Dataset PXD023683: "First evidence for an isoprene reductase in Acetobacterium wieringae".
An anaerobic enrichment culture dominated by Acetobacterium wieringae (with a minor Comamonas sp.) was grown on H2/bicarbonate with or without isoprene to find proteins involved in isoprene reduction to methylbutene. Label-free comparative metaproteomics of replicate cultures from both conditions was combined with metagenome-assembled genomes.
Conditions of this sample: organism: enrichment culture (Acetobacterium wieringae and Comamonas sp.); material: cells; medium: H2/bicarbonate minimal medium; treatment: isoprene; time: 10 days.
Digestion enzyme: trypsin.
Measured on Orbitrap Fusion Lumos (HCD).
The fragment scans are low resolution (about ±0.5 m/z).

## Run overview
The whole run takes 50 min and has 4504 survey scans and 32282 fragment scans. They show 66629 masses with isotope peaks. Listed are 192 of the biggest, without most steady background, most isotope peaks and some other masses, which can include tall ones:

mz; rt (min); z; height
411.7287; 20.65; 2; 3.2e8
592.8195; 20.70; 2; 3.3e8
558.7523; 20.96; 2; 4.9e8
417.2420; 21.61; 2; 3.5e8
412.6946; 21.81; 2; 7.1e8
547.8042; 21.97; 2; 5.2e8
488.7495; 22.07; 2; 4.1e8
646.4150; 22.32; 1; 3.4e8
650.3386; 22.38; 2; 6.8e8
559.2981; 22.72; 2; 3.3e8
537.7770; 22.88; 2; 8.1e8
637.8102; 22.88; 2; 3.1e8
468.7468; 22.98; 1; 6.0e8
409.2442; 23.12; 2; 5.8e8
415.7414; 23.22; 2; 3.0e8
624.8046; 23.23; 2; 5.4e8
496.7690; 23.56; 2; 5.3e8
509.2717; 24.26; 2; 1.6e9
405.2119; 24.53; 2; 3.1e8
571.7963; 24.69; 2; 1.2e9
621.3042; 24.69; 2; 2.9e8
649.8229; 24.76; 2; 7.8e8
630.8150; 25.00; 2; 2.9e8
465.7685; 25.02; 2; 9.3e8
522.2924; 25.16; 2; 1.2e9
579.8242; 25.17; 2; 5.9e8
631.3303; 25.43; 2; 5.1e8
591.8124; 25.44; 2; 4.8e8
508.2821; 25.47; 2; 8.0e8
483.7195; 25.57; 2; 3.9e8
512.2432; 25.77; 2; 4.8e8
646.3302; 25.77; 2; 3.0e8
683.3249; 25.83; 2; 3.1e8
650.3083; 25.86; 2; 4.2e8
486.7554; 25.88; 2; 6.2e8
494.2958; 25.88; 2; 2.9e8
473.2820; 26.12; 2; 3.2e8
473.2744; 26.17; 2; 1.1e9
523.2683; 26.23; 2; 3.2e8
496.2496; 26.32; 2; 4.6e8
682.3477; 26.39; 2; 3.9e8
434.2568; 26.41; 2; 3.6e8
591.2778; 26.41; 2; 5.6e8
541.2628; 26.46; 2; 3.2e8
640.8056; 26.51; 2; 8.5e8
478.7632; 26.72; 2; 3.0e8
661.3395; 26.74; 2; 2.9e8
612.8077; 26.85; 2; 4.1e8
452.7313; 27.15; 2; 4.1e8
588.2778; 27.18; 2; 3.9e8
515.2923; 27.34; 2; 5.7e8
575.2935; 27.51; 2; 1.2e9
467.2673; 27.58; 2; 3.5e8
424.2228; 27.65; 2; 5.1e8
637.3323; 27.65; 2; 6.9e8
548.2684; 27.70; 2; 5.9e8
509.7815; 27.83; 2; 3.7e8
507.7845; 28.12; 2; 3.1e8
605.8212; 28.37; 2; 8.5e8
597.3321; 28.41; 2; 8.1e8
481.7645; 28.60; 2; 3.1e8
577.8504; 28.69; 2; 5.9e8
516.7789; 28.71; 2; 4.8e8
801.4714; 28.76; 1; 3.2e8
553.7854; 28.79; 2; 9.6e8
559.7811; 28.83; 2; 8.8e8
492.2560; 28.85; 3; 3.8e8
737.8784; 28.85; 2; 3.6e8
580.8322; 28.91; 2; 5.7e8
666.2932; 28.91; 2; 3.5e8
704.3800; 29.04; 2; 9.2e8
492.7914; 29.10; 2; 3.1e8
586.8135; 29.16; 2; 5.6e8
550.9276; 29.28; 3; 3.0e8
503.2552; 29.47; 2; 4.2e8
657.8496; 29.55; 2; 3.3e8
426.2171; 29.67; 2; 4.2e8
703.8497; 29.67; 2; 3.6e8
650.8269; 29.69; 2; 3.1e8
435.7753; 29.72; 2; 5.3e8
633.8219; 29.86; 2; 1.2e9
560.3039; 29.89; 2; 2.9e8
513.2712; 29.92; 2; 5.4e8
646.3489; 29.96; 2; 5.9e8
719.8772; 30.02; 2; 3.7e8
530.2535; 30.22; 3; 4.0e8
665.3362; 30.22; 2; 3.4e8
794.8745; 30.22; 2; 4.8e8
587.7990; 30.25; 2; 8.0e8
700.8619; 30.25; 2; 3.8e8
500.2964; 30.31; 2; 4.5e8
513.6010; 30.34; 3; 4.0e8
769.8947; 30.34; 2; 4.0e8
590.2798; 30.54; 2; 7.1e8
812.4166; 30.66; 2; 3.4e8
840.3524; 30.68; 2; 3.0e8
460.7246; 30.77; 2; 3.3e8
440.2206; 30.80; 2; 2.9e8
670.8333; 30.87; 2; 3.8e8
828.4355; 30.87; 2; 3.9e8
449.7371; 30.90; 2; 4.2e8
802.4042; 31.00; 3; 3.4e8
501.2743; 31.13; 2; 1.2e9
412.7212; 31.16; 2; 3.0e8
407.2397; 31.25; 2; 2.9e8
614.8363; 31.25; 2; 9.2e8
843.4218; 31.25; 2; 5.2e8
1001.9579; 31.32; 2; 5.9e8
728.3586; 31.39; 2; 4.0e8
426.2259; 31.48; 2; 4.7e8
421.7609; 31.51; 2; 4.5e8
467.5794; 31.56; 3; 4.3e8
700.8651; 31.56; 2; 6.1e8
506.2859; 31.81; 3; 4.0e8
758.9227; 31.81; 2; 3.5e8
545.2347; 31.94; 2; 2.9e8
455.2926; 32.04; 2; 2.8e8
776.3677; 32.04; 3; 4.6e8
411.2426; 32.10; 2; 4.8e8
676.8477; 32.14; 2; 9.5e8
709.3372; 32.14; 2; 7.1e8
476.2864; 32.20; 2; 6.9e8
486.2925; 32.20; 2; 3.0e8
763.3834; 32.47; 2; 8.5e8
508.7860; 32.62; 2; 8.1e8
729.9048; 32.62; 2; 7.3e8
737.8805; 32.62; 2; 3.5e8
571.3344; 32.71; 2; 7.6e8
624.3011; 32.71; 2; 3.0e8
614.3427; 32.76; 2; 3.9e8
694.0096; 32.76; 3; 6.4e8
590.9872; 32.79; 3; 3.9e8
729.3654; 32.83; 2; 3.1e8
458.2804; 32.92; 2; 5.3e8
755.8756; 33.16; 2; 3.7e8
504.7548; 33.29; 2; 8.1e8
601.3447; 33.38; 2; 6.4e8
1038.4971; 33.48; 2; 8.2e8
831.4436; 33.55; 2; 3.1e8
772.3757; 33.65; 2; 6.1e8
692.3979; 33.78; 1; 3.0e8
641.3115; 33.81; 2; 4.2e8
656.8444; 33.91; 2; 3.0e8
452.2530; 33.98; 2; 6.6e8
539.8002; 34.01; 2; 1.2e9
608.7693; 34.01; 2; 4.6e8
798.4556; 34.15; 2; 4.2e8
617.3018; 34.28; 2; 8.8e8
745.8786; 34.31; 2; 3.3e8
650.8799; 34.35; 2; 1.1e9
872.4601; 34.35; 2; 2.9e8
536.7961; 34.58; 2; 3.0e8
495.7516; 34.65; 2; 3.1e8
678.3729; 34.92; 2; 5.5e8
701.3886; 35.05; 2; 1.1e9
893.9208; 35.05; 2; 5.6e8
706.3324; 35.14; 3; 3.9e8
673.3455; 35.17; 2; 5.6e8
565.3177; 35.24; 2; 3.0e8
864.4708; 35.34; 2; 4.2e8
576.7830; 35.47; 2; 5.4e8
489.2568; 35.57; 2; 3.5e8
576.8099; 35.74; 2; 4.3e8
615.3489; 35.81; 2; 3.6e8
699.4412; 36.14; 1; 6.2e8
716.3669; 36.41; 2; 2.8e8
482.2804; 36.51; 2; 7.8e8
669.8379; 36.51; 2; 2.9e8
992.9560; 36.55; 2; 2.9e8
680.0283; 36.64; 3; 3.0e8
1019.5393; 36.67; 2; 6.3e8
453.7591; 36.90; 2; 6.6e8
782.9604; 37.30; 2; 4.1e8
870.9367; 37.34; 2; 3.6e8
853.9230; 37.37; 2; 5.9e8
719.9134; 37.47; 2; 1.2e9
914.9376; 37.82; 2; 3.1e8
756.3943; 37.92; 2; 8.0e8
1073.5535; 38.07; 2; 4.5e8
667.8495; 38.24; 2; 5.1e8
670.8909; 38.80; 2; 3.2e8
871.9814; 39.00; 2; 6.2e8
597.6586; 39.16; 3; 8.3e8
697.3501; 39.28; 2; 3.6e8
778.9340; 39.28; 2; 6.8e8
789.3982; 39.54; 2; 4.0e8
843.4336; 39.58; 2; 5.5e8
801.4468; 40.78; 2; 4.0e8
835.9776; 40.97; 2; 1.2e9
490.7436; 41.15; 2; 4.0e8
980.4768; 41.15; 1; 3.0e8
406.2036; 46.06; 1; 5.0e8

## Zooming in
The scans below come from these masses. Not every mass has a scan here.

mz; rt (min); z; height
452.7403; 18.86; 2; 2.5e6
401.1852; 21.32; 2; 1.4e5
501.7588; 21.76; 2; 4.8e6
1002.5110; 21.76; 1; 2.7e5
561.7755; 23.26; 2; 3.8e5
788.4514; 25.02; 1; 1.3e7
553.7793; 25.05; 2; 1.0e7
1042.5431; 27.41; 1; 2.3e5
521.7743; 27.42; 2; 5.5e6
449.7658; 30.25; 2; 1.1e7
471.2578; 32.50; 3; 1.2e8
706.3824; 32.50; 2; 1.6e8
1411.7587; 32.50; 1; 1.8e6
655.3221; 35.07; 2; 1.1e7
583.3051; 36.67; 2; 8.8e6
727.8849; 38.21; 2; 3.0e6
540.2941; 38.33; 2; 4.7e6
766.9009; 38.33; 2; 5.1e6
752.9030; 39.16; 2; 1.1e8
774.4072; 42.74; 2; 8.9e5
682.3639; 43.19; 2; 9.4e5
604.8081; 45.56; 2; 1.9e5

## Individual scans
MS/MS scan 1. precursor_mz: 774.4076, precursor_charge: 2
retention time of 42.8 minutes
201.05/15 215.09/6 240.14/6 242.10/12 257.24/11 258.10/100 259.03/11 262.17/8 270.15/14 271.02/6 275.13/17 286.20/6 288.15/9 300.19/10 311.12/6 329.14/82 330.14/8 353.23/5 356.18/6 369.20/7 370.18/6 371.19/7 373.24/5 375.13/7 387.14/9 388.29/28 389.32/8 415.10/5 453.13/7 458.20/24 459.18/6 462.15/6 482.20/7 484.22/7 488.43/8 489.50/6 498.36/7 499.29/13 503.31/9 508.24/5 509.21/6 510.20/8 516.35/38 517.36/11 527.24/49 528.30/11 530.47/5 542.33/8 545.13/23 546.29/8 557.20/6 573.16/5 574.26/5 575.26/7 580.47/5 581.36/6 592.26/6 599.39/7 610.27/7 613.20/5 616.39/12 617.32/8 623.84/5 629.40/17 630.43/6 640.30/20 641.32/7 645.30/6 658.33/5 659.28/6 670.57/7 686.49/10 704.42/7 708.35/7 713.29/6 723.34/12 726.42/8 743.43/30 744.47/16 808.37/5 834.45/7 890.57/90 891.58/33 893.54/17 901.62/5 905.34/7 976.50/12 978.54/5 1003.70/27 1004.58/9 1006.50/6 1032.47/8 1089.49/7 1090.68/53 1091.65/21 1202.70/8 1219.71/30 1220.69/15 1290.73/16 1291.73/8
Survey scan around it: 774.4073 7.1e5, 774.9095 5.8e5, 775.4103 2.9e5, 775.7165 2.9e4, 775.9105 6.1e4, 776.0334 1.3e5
Fragment ions: {"y2 +QK": 275.13, "y3 +L": 388.29, "y4 +Q": 516.35, "y5 +I": 629.40, "y6 +N": 743.43, "y7 +F": 890.57, "y8 +I": 1003.70, "y9 +S": 1090.68, "y10 +E": 1219.71, "y11 +A": 1290.73, "b2 +(+43.01)-DV": 258.10, "b3 +A": 329.14, "b4 +E": 458.20, "b5 +S": 545.13, "b6 +I": 658.33, "b9 +FNI": 1032.47, "y2-H2O": 257.24, "y4-H2O": 498.36, "y4-NH3": 499.29, "y6-NH3": 726.42, "y10-NH3": 1202.70, "y12-H2O^2": 686.49, "b2-H2O": 240.14, "b3-H2O": 311.12, "b5-H2O": 527.24, "b6-H2O": 640.30, "y3+i": 389.32, "b4+i": 459.18, "y4+i": 517.36, "b5-H2O+i": 528.30, "b5+i": 546.29, "y5+i": 630.43, "b6-H2O+i": 641.32, "y6+i": 744.47, "y7+i": 891.58, "y8+i": 1004.58, "y9+i": 1091.65, "y10+i": 1220.69, "y11+i": 1291.73}
ID: (+43.01)-DVAESIFNIQLQK (fairly confident)

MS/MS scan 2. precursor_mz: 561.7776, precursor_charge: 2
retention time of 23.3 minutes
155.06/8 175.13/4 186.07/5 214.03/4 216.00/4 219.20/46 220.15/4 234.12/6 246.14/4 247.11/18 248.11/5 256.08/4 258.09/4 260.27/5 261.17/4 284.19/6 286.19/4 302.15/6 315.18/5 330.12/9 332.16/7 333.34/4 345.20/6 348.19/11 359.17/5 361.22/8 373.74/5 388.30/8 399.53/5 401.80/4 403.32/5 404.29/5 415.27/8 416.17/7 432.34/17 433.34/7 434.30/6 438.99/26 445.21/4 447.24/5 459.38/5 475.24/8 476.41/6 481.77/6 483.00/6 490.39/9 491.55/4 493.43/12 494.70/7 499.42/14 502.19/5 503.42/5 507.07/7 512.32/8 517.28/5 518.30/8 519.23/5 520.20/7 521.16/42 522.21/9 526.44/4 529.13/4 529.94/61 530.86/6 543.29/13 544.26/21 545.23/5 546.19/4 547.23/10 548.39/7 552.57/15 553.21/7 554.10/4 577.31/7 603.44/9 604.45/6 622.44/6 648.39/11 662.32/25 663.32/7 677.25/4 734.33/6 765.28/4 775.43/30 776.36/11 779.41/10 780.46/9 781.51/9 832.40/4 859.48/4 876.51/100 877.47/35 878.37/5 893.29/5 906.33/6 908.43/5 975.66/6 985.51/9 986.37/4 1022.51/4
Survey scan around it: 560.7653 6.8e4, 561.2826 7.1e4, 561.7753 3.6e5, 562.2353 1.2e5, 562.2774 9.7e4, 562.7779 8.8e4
Fragment ions: {"y1 +R": 175.13, "y3 +KE": 432.34, "y4 +D": 547.23, "y5 +D": 662.32, "y6 +L": 775.43, "y7 +T": 876.51, "y7^2": 438.99, "b2 +M(+15.99)V": 247.11, "b3 +T": 348.19, "y2-H2O": 286.19, "y3-NH3": 415.27, "y7-NH3": 859.48, "b3-H2O": 330.12, "a2": 219.20, "y3+i": 433.34, "y6+i": 776.36, "y7+i": 877.47}
ID: M(+15.99)VTLDDKER (confident)

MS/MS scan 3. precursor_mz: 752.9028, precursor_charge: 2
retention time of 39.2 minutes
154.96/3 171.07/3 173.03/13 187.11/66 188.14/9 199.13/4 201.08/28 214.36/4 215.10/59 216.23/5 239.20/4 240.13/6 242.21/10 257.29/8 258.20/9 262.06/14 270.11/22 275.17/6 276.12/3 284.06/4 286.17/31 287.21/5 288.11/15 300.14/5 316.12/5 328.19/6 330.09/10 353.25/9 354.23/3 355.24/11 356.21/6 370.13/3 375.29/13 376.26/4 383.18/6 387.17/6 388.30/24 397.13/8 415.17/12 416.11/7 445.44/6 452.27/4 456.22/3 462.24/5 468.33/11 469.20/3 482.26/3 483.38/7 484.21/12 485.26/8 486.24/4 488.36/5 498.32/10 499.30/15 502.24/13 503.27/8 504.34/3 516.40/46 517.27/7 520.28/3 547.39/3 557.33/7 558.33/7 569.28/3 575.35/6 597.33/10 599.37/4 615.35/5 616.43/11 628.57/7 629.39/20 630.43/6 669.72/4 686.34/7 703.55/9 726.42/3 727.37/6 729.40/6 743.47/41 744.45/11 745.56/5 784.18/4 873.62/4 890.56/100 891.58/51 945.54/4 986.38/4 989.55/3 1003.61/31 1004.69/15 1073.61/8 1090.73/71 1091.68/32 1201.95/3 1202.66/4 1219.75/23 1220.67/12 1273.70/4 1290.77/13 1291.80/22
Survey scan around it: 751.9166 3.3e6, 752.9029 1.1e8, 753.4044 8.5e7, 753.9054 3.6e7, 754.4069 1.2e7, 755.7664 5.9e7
Relative to scan 1, the neutral mass is about 43.01 Da lighter. The peaks in common include scan 1's y4, y5, y6, y7, y8, y9, y10 and y11. Moved by the same mass: that scan's b2 to 215.10, b3 to 286.17, b4 to 415.17, b5 to 502.24, b6 to 615.35.
Fragment ions: {"y2 +QK": 275.17, "y3 +L": 388.30, "y4 +Q": 516.40, "y5 +I": 629.39, "y6 +N": 743.47, "y7 +F": 890.56, "y8 +I": 1003.61, "y9 +S": 1090.73, "y10 +E": 1219.75, "y11 +A": 1290.77, "b2 +DV": 215.10, "b3 +A": 286.17, "b4 +E": 415.17, "b5 +S": 502.24, "b6 +I": 615.35, "b9 +FNI": 989.55, "y2-H2O": 257.29, "y4-H2O": 498.32, "y4-NH3": 499.30, "y6-NH3": 726.42, "y9-NH3": 1073.61, "y11-NH3": 1273.70, "b4-H2O": 397.13, "b5-H2O": 484.21, "b6-H2O": 597.33, "a2": 187.11, "a4": 387.17, "a3 or y2-NH3": 258.20, "y4+i": 517.27, "y5+i": 630.43, "y6+i": 744.45, "y7+i": 891.58, "y8+i": 1004.69, "y9+i": 1091.68, "y10+i": 1220.67}
ID: DVAESIFNIQLQK (confident)

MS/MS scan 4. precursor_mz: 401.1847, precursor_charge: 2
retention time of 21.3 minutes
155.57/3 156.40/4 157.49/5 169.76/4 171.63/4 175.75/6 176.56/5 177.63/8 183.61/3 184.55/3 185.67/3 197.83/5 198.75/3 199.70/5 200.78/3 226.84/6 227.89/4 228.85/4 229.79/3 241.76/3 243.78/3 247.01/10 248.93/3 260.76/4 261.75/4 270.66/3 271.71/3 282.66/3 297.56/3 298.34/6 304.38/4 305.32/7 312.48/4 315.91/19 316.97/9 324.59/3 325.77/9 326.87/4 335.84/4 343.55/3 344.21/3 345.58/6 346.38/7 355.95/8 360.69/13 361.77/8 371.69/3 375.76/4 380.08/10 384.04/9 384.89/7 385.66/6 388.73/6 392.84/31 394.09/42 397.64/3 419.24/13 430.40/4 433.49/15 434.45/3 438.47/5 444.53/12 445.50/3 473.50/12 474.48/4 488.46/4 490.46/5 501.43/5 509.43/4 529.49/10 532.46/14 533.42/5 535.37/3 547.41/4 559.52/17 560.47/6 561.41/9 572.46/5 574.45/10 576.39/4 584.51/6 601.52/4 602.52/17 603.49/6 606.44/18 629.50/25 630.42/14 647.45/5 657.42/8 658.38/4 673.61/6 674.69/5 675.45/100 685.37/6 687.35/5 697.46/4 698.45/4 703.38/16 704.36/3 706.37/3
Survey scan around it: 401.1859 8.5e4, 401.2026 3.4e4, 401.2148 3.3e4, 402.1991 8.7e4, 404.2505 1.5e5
Fragment ions: nothing assigned
ID: no confident match

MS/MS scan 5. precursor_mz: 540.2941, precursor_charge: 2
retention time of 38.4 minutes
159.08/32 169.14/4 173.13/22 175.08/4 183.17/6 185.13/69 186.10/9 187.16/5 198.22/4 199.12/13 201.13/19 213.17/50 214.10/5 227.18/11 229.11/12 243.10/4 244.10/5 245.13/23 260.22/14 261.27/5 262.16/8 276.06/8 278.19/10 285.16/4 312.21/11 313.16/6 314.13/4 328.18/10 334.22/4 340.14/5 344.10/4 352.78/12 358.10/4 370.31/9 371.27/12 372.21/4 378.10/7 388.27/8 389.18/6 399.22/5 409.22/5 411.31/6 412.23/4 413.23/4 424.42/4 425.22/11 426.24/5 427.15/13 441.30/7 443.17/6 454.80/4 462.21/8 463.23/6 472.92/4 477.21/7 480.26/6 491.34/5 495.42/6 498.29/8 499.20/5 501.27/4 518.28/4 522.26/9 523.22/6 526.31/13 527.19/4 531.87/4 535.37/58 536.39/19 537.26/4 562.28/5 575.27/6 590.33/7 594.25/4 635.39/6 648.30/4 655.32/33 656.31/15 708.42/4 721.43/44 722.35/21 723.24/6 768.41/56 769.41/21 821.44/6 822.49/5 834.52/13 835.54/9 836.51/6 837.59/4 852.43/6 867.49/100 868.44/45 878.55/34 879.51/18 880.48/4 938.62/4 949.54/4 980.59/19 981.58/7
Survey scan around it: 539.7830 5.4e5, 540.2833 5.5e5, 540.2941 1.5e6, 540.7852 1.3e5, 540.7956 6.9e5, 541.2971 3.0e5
Fragment ions: {"y2 +MK": 278.19, "y3 +F": 425.22, "y5 +DD": 655.32, "y5^2": 328.18, "y6 +I": 768.41, "y7 +V": 867.49, "y8 +L": 980.59, "b2 +VL": 213.17, "b3 +V": 312.21, "y2-H2O": 260.22, "y4-H2O": 522.26, "a2": 185.13, "y5+i": 656.31, "y6+i": 769.41, "y7+i": 868.44, "y8+i": 981.58}
ID: VLVIDDFMK (confident)

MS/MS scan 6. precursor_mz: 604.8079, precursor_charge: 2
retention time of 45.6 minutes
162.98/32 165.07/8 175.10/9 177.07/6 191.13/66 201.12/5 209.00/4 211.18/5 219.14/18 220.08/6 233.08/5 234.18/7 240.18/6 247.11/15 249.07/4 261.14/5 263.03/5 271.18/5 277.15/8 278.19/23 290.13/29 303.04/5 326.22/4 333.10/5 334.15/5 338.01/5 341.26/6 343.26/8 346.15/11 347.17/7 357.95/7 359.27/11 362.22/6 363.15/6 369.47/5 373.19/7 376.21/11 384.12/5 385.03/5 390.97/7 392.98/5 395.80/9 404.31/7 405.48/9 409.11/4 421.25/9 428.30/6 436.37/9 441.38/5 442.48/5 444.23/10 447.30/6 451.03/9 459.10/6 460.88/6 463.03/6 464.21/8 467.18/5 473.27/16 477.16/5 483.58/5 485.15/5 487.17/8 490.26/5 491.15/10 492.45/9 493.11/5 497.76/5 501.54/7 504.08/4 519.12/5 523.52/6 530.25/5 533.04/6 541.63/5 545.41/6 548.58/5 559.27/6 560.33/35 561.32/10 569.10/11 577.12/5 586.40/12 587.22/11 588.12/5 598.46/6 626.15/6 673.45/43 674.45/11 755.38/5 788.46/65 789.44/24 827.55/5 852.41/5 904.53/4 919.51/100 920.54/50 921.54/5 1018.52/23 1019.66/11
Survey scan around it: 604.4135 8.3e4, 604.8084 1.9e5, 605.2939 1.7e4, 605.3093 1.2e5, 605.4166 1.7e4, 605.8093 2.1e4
Fragment ions: {"y1 +R": 175.10, "y3 +AL": 359.27, "y4 +N": 473.27, "y5 +S": 560.33, "y6 +I": 673.45, "y7 +D": 788.46, "y8 +M": 919.51, "y9 +V": 1018.52, "b1 +(+43.01)-F": 191.13, "b2 +V": 290.13, "b3 +M": 421.25, "y2-NH3": 271.18, "y3-H2O": 341.26, "a1": 162.98, "y5+i": 561.32, "y6+i": 674.45, "y7+i": 789.44, "y8+i": 920.54, "y9+i": 1019.66}
ID: (+43.01)-FVMDISNALR (fairly confident)

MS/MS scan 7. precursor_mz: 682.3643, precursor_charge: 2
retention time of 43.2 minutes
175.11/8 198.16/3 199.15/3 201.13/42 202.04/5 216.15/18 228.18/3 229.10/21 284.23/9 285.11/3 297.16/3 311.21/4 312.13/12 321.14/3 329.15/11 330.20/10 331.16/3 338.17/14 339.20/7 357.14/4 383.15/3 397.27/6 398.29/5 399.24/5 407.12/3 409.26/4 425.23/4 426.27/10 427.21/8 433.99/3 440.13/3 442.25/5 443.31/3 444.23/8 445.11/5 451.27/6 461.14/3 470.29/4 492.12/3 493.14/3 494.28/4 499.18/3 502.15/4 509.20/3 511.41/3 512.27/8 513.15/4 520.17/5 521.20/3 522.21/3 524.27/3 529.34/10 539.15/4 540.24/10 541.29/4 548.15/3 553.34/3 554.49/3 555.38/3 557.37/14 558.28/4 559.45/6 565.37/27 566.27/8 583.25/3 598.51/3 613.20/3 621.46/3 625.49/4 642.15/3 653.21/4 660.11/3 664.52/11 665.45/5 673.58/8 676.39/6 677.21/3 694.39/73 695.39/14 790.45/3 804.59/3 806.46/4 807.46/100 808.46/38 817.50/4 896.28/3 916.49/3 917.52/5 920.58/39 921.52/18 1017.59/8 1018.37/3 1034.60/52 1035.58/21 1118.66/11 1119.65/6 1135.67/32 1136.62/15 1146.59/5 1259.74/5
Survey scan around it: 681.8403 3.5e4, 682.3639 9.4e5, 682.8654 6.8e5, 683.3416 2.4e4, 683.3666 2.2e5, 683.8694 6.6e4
Fragment ions: {"y1 +R": 175.11, "y2 +Y": 338.17, "y3 +I": 451.27, "y4 +N": 565.37, "y5 +E": 694.39, "y6 +L": 807.46, "y7 +L": 920.58, "y8 +N": 1034.60, "y9 +T": 1135.67, "b2 +DL": 229.10, "b3 +T": 330.20, "b4 +N": 444.23, "b5 +L": 557.37, "y5-H2O": 676.39, "y6-NH3": 790.45, "y8-NH3": 1017.59, "y9-NH3": 1118.66, "b3-H2O": 312.13, "b4-H2O": 426.27, "b5-NH3": 540.24, "a2": 201.13, "a5": 529.34, "precursor-H2O^2": 673.58, "b5-NH3+i": 541.29, "b5+i": 558.28, "y4+i": 566.27, "y5-H2O+i": 677.21, "y5+i": 695.39, "y6+i": 808.46, "y7+i": 921.52, "y8+i": 1035.58, "y9-NH3+i": 1119.65, "y9+i": 1136.62}
ID: DLTNLLENIYR (confident)

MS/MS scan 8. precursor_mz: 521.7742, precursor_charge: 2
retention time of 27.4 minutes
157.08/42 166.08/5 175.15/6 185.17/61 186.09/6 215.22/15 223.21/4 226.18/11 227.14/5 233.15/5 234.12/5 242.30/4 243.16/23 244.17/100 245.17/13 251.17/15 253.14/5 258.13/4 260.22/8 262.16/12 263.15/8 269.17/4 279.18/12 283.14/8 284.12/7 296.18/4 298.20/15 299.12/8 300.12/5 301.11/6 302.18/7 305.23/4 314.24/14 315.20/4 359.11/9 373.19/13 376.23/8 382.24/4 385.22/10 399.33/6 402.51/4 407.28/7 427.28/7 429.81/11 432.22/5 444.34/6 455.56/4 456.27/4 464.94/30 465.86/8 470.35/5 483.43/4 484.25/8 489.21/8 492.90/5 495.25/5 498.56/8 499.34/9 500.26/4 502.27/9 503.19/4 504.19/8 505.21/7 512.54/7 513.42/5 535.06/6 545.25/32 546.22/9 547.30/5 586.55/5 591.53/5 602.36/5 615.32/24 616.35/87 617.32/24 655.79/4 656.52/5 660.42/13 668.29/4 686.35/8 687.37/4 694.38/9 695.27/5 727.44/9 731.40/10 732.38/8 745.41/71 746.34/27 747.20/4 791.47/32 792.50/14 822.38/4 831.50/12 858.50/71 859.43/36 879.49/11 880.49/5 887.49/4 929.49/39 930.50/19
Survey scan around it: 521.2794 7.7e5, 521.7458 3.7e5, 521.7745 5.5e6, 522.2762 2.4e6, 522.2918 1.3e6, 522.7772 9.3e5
Fragment ions: {"y2 +PK": 244.17, "y3 +D": 359.11, "y5 +GE": 545.25, "y6 +A": 616.35, "y7 +E": 745.41, "y7^2": 373.19, "y8 +L": 858.50, "y8^2": 429.81, "y9 +A": 929.49, "b2 +LA": 185.17, "b3 +L": 298.20, "b4 +E": 427.28, "y2-H2O": 226.18, "a2": 157.08, "a4": 399.33, "y5+i": 546.22, "y6+i": 617.32, "y7+i": 746.34, "y8+i": 859.43, "y9+i": 930.50}
ID: LALEAGEDPK (confident)

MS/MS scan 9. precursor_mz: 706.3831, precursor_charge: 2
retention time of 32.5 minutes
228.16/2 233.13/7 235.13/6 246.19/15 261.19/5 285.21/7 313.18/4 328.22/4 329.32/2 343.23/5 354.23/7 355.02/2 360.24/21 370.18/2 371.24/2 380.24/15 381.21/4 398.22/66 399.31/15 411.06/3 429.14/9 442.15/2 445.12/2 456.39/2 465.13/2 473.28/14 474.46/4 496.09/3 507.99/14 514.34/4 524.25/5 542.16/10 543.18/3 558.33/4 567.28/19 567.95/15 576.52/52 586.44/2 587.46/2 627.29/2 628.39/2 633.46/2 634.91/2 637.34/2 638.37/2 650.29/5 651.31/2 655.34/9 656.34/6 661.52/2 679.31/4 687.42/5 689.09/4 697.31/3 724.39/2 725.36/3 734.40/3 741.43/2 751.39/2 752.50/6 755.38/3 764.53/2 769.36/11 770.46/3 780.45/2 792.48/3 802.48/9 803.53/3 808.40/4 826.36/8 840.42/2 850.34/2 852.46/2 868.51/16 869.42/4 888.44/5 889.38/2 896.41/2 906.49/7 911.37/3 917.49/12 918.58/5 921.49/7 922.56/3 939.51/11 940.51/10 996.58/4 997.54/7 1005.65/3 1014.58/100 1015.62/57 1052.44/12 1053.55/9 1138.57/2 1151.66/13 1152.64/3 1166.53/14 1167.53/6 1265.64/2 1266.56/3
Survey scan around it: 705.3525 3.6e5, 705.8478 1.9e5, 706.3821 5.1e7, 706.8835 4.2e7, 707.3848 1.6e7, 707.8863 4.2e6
Fragment ions: {"y2 +VK": 246.19, "y3 +N": 360.24, "y4 +I": 473.28, "y5 +I": 586.44, "y6 +T": 687.42, "y7 +D": 802.48, "y8 +D": 917.49, "y9 +P": 1014.58, "y9^2": 507.99, "y10 +H": 1151.66, "y10^2": 576.52, "b2 +LF": 261.19, "b3 +H": 398.22, "b6 +PDD": 725.36, "b7 +T": 826.36, "b8 +I": 939.51, "b9 +I": 1052.44, "b10 +N": 1166.53, "b11 +V": 1265.64, "y2-H2O": 228.16, "y3-NH3": 343.23, "y9-H2O": 996.58, "y9-NH3": 997.54, "y10-H2O^2": 567.28, "b3-H2O": 380.24, "b7-H2O": 808.40, "b8-H2O": 921.49, "a2": 233.13, "a3": 370.18, "b3+i": 399.31, "y4+i": 474.46, "y7+i": 803.53, "y8+i": 918.58, "b8-H2O+i": 922.56, "y9+i": 1015.62, "b9+i": 1053.55, "y10+i": 1152.64, "b10+i": 1167.53}
ID: LFHPDDTIINVK (confident)

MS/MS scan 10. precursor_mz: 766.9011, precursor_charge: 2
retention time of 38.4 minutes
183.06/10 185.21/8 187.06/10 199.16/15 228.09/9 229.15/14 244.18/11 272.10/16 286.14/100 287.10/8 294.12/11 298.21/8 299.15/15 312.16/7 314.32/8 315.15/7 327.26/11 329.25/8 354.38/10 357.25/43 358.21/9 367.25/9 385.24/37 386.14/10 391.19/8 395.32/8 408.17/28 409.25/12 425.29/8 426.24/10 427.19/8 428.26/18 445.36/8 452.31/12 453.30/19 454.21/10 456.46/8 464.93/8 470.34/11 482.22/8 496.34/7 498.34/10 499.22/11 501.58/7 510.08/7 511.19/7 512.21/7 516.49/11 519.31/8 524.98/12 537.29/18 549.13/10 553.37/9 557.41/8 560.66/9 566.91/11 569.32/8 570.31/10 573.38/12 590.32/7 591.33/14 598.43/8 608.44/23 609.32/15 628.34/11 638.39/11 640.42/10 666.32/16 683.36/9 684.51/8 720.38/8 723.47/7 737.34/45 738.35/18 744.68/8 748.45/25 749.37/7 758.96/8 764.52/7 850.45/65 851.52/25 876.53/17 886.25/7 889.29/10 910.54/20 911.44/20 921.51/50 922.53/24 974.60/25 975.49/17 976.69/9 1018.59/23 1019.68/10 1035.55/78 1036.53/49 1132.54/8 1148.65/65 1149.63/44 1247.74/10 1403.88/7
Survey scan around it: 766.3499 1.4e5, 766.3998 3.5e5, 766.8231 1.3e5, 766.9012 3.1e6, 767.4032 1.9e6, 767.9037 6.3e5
Fragment ions: {"y2 +FK": 294.12, "y3 +N": 408.17, "y4 +E": 537.29, "y5 +A": 608.44, "y6 +E": 737.34, "y7 +L": 850.45, "y8 +A": 921.51, "y9 +N": 1035.55, "y10 +L": 1148.65, "y11 +V": 1247.74, "b3 +LGD": 286.14, "b4 +V": 385.24, "b5 +L": 498.34, "b7 +NA": 683.36, "y3-NH3": 391.19, "y4-H2O": 519.31, "y5-H2O": 590.32, "y5-NH3": 591.33, "y6-NH3": 720.38, "b4-H2O": 367.25, "b7-NH3": 666.32, "a4": 357.25, "a5": 470.34, "b4+i": 386.14, "y6+i": 738.35, "y7+i": 851.52, "y8+i": 922.53, "y9+i": 1036.53, "y10+i": 1149.63}
ID: LGDVLNALEAENFK (confident)

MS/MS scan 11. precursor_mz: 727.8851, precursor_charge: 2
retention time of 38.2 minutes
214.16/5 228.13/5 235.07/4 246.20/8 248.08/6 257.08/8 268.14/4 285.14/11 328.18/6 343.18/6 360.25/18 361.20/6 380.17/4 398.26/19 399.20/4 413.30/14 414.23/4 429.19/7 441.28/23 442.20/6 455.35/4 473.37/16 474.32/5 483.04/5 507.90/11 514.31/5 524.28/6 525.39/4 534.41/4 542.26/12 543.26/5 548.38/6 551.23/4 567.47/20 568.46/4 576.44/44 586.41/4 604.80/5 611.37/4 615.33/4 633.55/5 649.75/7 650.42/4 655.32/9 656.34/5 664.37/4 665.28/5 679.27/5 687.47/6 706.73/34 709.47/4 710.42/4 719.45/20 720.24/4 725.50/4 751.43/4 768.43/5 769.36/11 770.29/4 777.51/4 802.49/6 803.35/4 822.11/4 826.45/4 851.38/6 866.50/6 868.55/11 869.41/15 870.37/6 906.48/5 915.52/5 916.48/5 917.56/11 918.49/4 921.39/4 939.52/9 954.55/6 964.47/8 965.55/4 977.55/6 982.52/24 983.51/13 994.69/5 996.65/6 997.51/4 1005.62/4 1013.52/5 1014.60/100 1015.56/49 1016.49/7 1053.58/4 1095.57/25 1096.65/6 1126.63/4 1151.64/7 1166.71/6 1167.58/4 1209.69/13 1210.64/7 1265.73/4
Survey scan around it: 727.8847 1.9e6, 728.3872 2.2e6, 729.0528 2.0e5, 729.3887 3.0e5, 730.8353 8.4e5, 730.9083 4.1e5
Compared with scan 9, this peptide measures about 43.00 Da heavier. Recurring here: scan 9's y5, y6, y7, y8, y9, y9^2, y10 and y10^2. Moved by the same mass: that scan's b3 to 441.28, b6 to 768.43, b7 to 869.41, b8 to 982.52, b9 to 1095.57.
Fragment ions: {"y2 +VK": 246.20, "y3 +N": 360.25, "y4 +I": 473.37, "y5 +I": 586.41, "y6 +T": 687.47, "y7 +D": 802.49, "y8 +D": 917.56, "y9 +P": 1014.60, "y9^2": 507.90, "y10 +H": 1151.64, "y10^2": 576.44, "b3 +(+43.01)-LFH": 441.28, "b6 +PDD": 768.43, "b7 +T": 869.41, "b8 +I": 982.52, "b9 +I": 1095.57, "b10 +N": 1209.69, "y4-H2O": 455.35, "y9-H2O": 996.65, "y10-H2O^2": 567.47, "b7-H2O": 851.38, "b8-H2O": 964.47, "a3": 413.30, "a8": 954.55, "y3+i": 361.20, "b3+i": 442.20, "y4+i": 474.32, "y7+i": 803.35, "b7+i": 870.37, "y8+i": 918.49, "b8-H2O+i": 965.55, "b8+i": 983.51, "y9+i": 1015.56, "b9+i": 1096.65, "b10+i": 1210.64}
ID: (+43.01)-LFHPDDTIINVK (fairly confident)

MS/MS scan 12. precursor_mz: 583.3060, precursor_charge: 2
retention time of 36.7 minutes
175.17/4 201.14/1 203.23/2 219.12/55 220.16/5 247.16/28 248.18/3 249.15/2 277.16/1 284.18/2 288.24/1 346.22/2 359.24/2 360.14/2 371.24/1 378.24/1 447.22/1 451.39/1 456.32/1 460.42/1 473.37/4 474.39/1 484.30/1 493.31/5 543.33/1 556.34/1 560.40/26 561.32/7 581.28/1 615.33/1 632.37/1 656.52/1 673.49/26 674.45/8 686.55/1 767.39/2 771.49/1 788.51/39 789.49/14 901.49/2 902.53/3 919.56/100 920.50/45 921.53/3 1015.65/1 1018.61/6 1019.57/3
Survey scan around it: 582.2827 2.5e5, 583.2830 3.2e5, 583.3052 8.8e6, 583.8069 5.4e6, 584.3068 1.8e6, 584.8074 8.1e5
Compared with scan 6, the neutral mass is about 43.00 Da lighter. The peaks in common include scan 6's y1, y4, y5, y6, y7, y8 and y9. Moved by the same mass: scan 6's b2 to 247.16.
Fragment ions: {"y1 +R": 175.17, "y4 +NAL": 473.37, "y5 +S": 560.40, "y6 +I": 673.49, "y7 +D": 788.51, "y8 +M": 919.56, "y9 +V": 1018.61, "b2 +FV": 247.16, "b4 +MD": 493.31, "y8-NH3": 902.53, "a2": 219.12, "y4+i": 474.39, "y5+i": 561.32, "y6+i": 674.45, "y7+i": 789.49, "y8+i": 920.50, "y9+i": 1019.57}
ID: FVMDISNALR (confident)

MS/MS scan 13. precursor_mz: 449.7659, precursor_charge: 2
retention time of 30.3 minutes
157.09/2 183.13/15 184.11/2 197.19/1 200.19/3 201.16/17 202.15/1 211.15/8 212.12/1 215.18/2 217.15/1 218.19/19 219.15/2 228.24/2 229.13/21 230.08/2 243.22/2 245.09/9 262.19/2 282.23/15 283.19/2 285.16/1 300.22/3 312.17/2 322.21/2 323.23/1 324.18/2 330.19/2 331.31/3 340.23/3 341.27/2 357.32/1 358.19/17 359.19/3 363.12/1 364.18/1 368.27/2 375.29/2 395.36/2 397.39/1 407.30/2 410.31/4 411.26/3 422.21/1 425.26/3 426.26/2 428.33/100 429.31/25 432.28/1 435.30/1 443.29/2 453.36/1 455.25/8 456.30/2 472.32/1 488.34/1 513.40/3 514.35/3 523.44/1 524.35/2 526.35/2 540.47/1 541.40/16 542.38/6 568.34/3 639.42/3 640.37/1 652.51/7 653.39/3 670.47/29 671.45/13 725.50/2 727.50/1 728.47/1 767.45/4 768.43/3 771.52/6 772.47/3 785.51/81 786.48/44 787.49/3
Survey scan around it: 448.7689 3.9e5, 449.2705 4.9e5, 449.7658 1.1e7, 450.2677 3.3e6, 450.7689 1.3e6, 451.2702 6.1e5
Fragment ions: {"y2 +AK": 218.19, "y3 +I": 331.31, "y4 +P": 428.33, "y5 +I": 541.40, "y6 +E": 670.47, "y7 +D": 785.51, "b2 +ID": 229.13, "b3 +E": 358.19, "b5 +IP": 568.34, "y2-H2O": 200.19, "y4-H2O": 410.31, "y6-H2O": 652.51, "y7-H2O": 767.45, "b2-H2O": 211.15, "b3-H2O": 340.23, "a2 or y2-NH3": 201.16, "b3+i": 359.19, "y4+i": 429.31, "y5+i": 542.38, "y6+i": 671.45, "y7+i": 786.48}
ID: IDEIPIAK (confident)

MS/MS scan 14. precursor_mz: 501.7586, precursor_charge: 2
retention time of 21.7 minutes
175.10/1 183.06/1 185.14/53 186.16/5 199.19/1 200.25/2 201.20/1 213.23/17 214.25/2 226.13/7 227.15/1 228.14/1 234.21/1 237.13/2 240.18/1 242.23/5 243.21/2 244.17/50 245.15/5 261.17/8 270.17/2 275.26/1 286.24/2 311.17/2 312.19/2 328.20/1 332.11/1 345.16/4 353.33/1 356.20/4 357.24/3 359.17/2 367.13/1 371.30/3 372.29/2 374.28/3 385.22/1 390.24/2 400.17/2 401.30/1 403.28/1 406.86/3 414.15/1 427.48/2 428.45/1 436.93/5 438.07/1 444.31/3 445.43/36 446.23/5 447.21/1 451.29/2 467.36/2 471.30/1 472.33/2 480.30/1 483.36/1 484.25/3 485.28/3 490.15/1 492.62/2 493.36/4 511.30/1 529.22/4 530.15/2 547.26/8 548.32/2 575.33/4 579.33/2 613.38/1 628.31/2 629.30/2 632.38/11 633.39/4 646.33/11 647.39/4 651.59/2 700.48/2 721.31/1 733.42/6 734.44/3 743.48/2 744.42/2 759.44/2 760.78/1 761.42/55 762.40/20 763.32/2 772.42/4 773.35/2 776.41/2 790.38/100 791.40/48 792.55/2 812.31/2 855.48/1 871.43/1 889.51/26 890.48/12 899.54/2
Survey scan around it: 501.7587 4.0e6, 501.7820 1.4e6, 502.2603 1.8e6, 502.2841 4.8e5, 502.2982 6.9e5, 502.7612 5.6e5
Fragment ions: {"y2 +PK": 244.17, "y4 +SD": 446.23, "y5 +E": 575.33, "y6 +A": 646.33, "y7 +S": 733.42, "y8 +G": 790.38, "y9 +V": 889.51, "y9^2": 445.43, "b2 +IV": 213.23, "b4 +GS": 357.24, "b8": 759.44, "y2-H2O": 226.13, "y6-H2O": 628.31, "y8-H2O": 772.42, "a2": 185.14, "a3": 242.23, "y4+i": 447.21, "y6+i": 647.39, "y7+i": 734.44, "y8+i": 791.40, "y9+i": 890.48}
ID: IVGSAESDPK (confident)

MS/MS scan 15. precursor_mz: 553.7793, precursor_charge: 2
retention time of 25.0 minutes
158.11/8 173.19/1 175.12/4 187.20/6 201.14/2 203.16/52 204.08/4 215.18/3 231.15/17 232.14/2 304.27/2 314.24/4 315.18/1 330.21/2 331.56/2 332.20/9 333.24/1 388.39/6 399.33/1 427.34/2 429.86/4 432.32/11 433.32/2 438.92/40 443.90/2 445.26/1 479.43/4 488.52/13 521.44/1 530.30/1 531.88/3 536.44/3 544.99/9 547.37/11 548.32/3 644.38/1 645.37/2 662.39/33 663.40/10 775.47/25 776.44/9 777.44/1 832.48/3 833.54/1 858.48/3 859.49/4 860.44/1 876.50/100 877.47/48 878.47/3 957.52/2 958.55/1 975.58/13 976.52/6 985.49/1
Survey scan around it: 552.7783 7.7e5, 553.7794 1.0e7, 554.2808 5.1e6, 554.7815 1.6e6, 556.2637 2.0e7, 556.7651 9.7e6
Against scan 2, this peptide measures about 16.00 Da lighter. The peaks in common include scan 2's y1, y3, y4, y5, y6, y7 and y7^2. Shifted by that mass: scan 2's b2 to 231.15, b3 to 332.20.
Fragment ions: {"y1 +R": 175.12, "y3 +KE": 432.32, "y4 +D": 547.37, "y5 +D": 662.39, "y6 +L": 775.47, "y6^2": 388.39, "y7 +T": 876.50, "y7^2": 438.92, "y8 +V": 975.58, "y8^2": 488.52, "b2 +MV": 231.15, "b3 +T": 332.20, "b4 +L": 445.26, "y1-NH3": 158.11, "y7-H2O": 858.48, "y7-NH3": 859.49, "y7-H2O^2": 429.86, "y8-H2O^2": 479.43, "b3-H2O": 314.24, "a2": 203.16, "precursor-H2O^2": 544.99, "y3+i": 433.32, "y4+i": 548.32, "y5+i": 663.40, "y6+i": 776.44, "y7-NH3+i": 860.44, "y7+i": 877.47, "y8+i": 976.52}
ID: MVTLDDKER (confident)

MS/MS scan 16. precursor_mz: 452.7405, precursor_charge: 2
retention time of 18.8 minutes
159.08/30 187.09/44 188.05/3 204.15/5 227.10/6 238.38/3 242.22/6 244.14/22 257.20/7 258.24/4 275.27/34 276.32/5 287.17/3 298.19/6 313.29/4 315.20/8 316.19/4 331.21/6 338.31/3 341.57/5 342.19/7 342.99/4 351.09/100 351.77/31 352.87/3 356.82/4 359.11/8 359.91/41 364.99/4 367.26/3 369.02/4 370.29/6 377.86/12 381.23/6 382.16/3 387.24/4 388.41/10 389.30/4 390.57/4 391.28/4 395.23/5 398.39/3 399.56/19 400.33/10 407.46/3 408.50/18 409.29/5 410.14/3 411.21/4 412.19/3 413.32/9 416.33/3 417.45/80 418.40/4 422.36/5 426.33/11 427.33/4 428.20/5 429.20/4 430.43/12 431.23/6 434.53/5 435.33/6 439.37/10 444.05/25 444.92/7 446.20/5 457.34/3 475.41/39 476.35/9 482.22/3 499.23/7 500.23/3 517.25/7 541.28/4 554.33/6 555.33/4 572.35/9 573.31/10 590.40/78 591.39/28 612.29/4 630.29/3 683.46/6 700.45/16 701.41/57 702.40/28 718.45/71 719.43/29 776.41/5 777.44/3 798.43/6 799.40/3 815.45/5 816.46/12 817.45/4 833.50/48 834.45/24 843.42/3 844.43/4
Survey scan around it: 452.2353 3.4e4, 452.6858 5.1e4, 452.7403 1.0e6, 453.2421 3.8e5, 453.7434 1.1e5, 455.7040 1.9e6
Fragment ions: {"y2 +KK": 275.27, "y3 +I": 388.41, "y4 +S": 475.41, "y5 +D": 590.40, "y6 +Q": 718.45, "y6^2": 359.91, "y7 +D": 833.50, "y7^2": 417.45, "b2 +AD": 187.09, "b3 +Q": 315.20, "b5 +DS": 517.25, "b6 +I": 630.29, "y3-H2O": 370.29, "y4-H2O": 457.34, "y5-H2O": 572.35, "y5-NH3": 573.31, "y6-H2O": 700.45, "y6-NH3": 701.41, "y7-H2O": 815.45, "y7-NH3": 816.46, "b3-NH3": 298.19, "b5-H2O": 499.23, "b6-H2O": 612.29, "a2": 159.08, "a3": 287.17, "precursor-H2O^2": 444.05, "y3+i": 389.30, "y4+i": 476.35, "y5+i": 591.39, "y6-NH3+i": 702.40, "y6+i": 719.43, "y7-NH3+i": 817.45, "y7+i": 834.45}
ID: ADQDSIKK (confident)

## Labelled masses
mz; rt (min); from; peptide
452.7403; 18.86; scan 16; ADQDSIKK
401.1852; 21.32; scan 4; not assigned
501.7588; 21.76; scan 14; IVGSAESDPK
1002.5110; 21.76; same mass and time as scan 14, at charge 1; IVGSAESDPK
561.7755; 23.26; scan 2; M(+15.99)VTLDDKER
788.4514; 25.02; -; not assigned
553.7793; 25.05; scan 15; MVTLDDKER
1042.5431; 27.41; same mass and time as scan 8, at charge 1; LALEAGEDPK
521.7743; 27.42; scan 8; LALEAGEDPK
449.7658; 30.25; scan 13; IDEIPIAK
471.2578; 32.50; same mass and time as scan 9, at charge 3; LFHPDDTIINVK
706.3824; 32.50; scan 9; LFHPDDTIINVK
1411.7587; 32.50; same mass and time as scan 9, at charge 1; LFHPDDTIINVK
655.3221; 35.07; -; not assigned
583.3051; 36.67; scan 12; FVMDISNALR
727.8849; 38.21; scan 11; (+43.01)-LFHPDDTIINVK
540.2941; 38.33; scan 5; VLVIDDFMK
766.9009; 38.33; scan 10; LGDVLNALEAENFK
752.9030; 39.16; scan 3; DVAESIFNIQLQK
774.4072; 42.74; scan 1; (+43.01)-DVAESIFNIQLQK
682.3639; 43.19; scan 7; DLTNLLENIYR
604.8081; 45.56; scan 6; (+43.01)-FVMDISNALR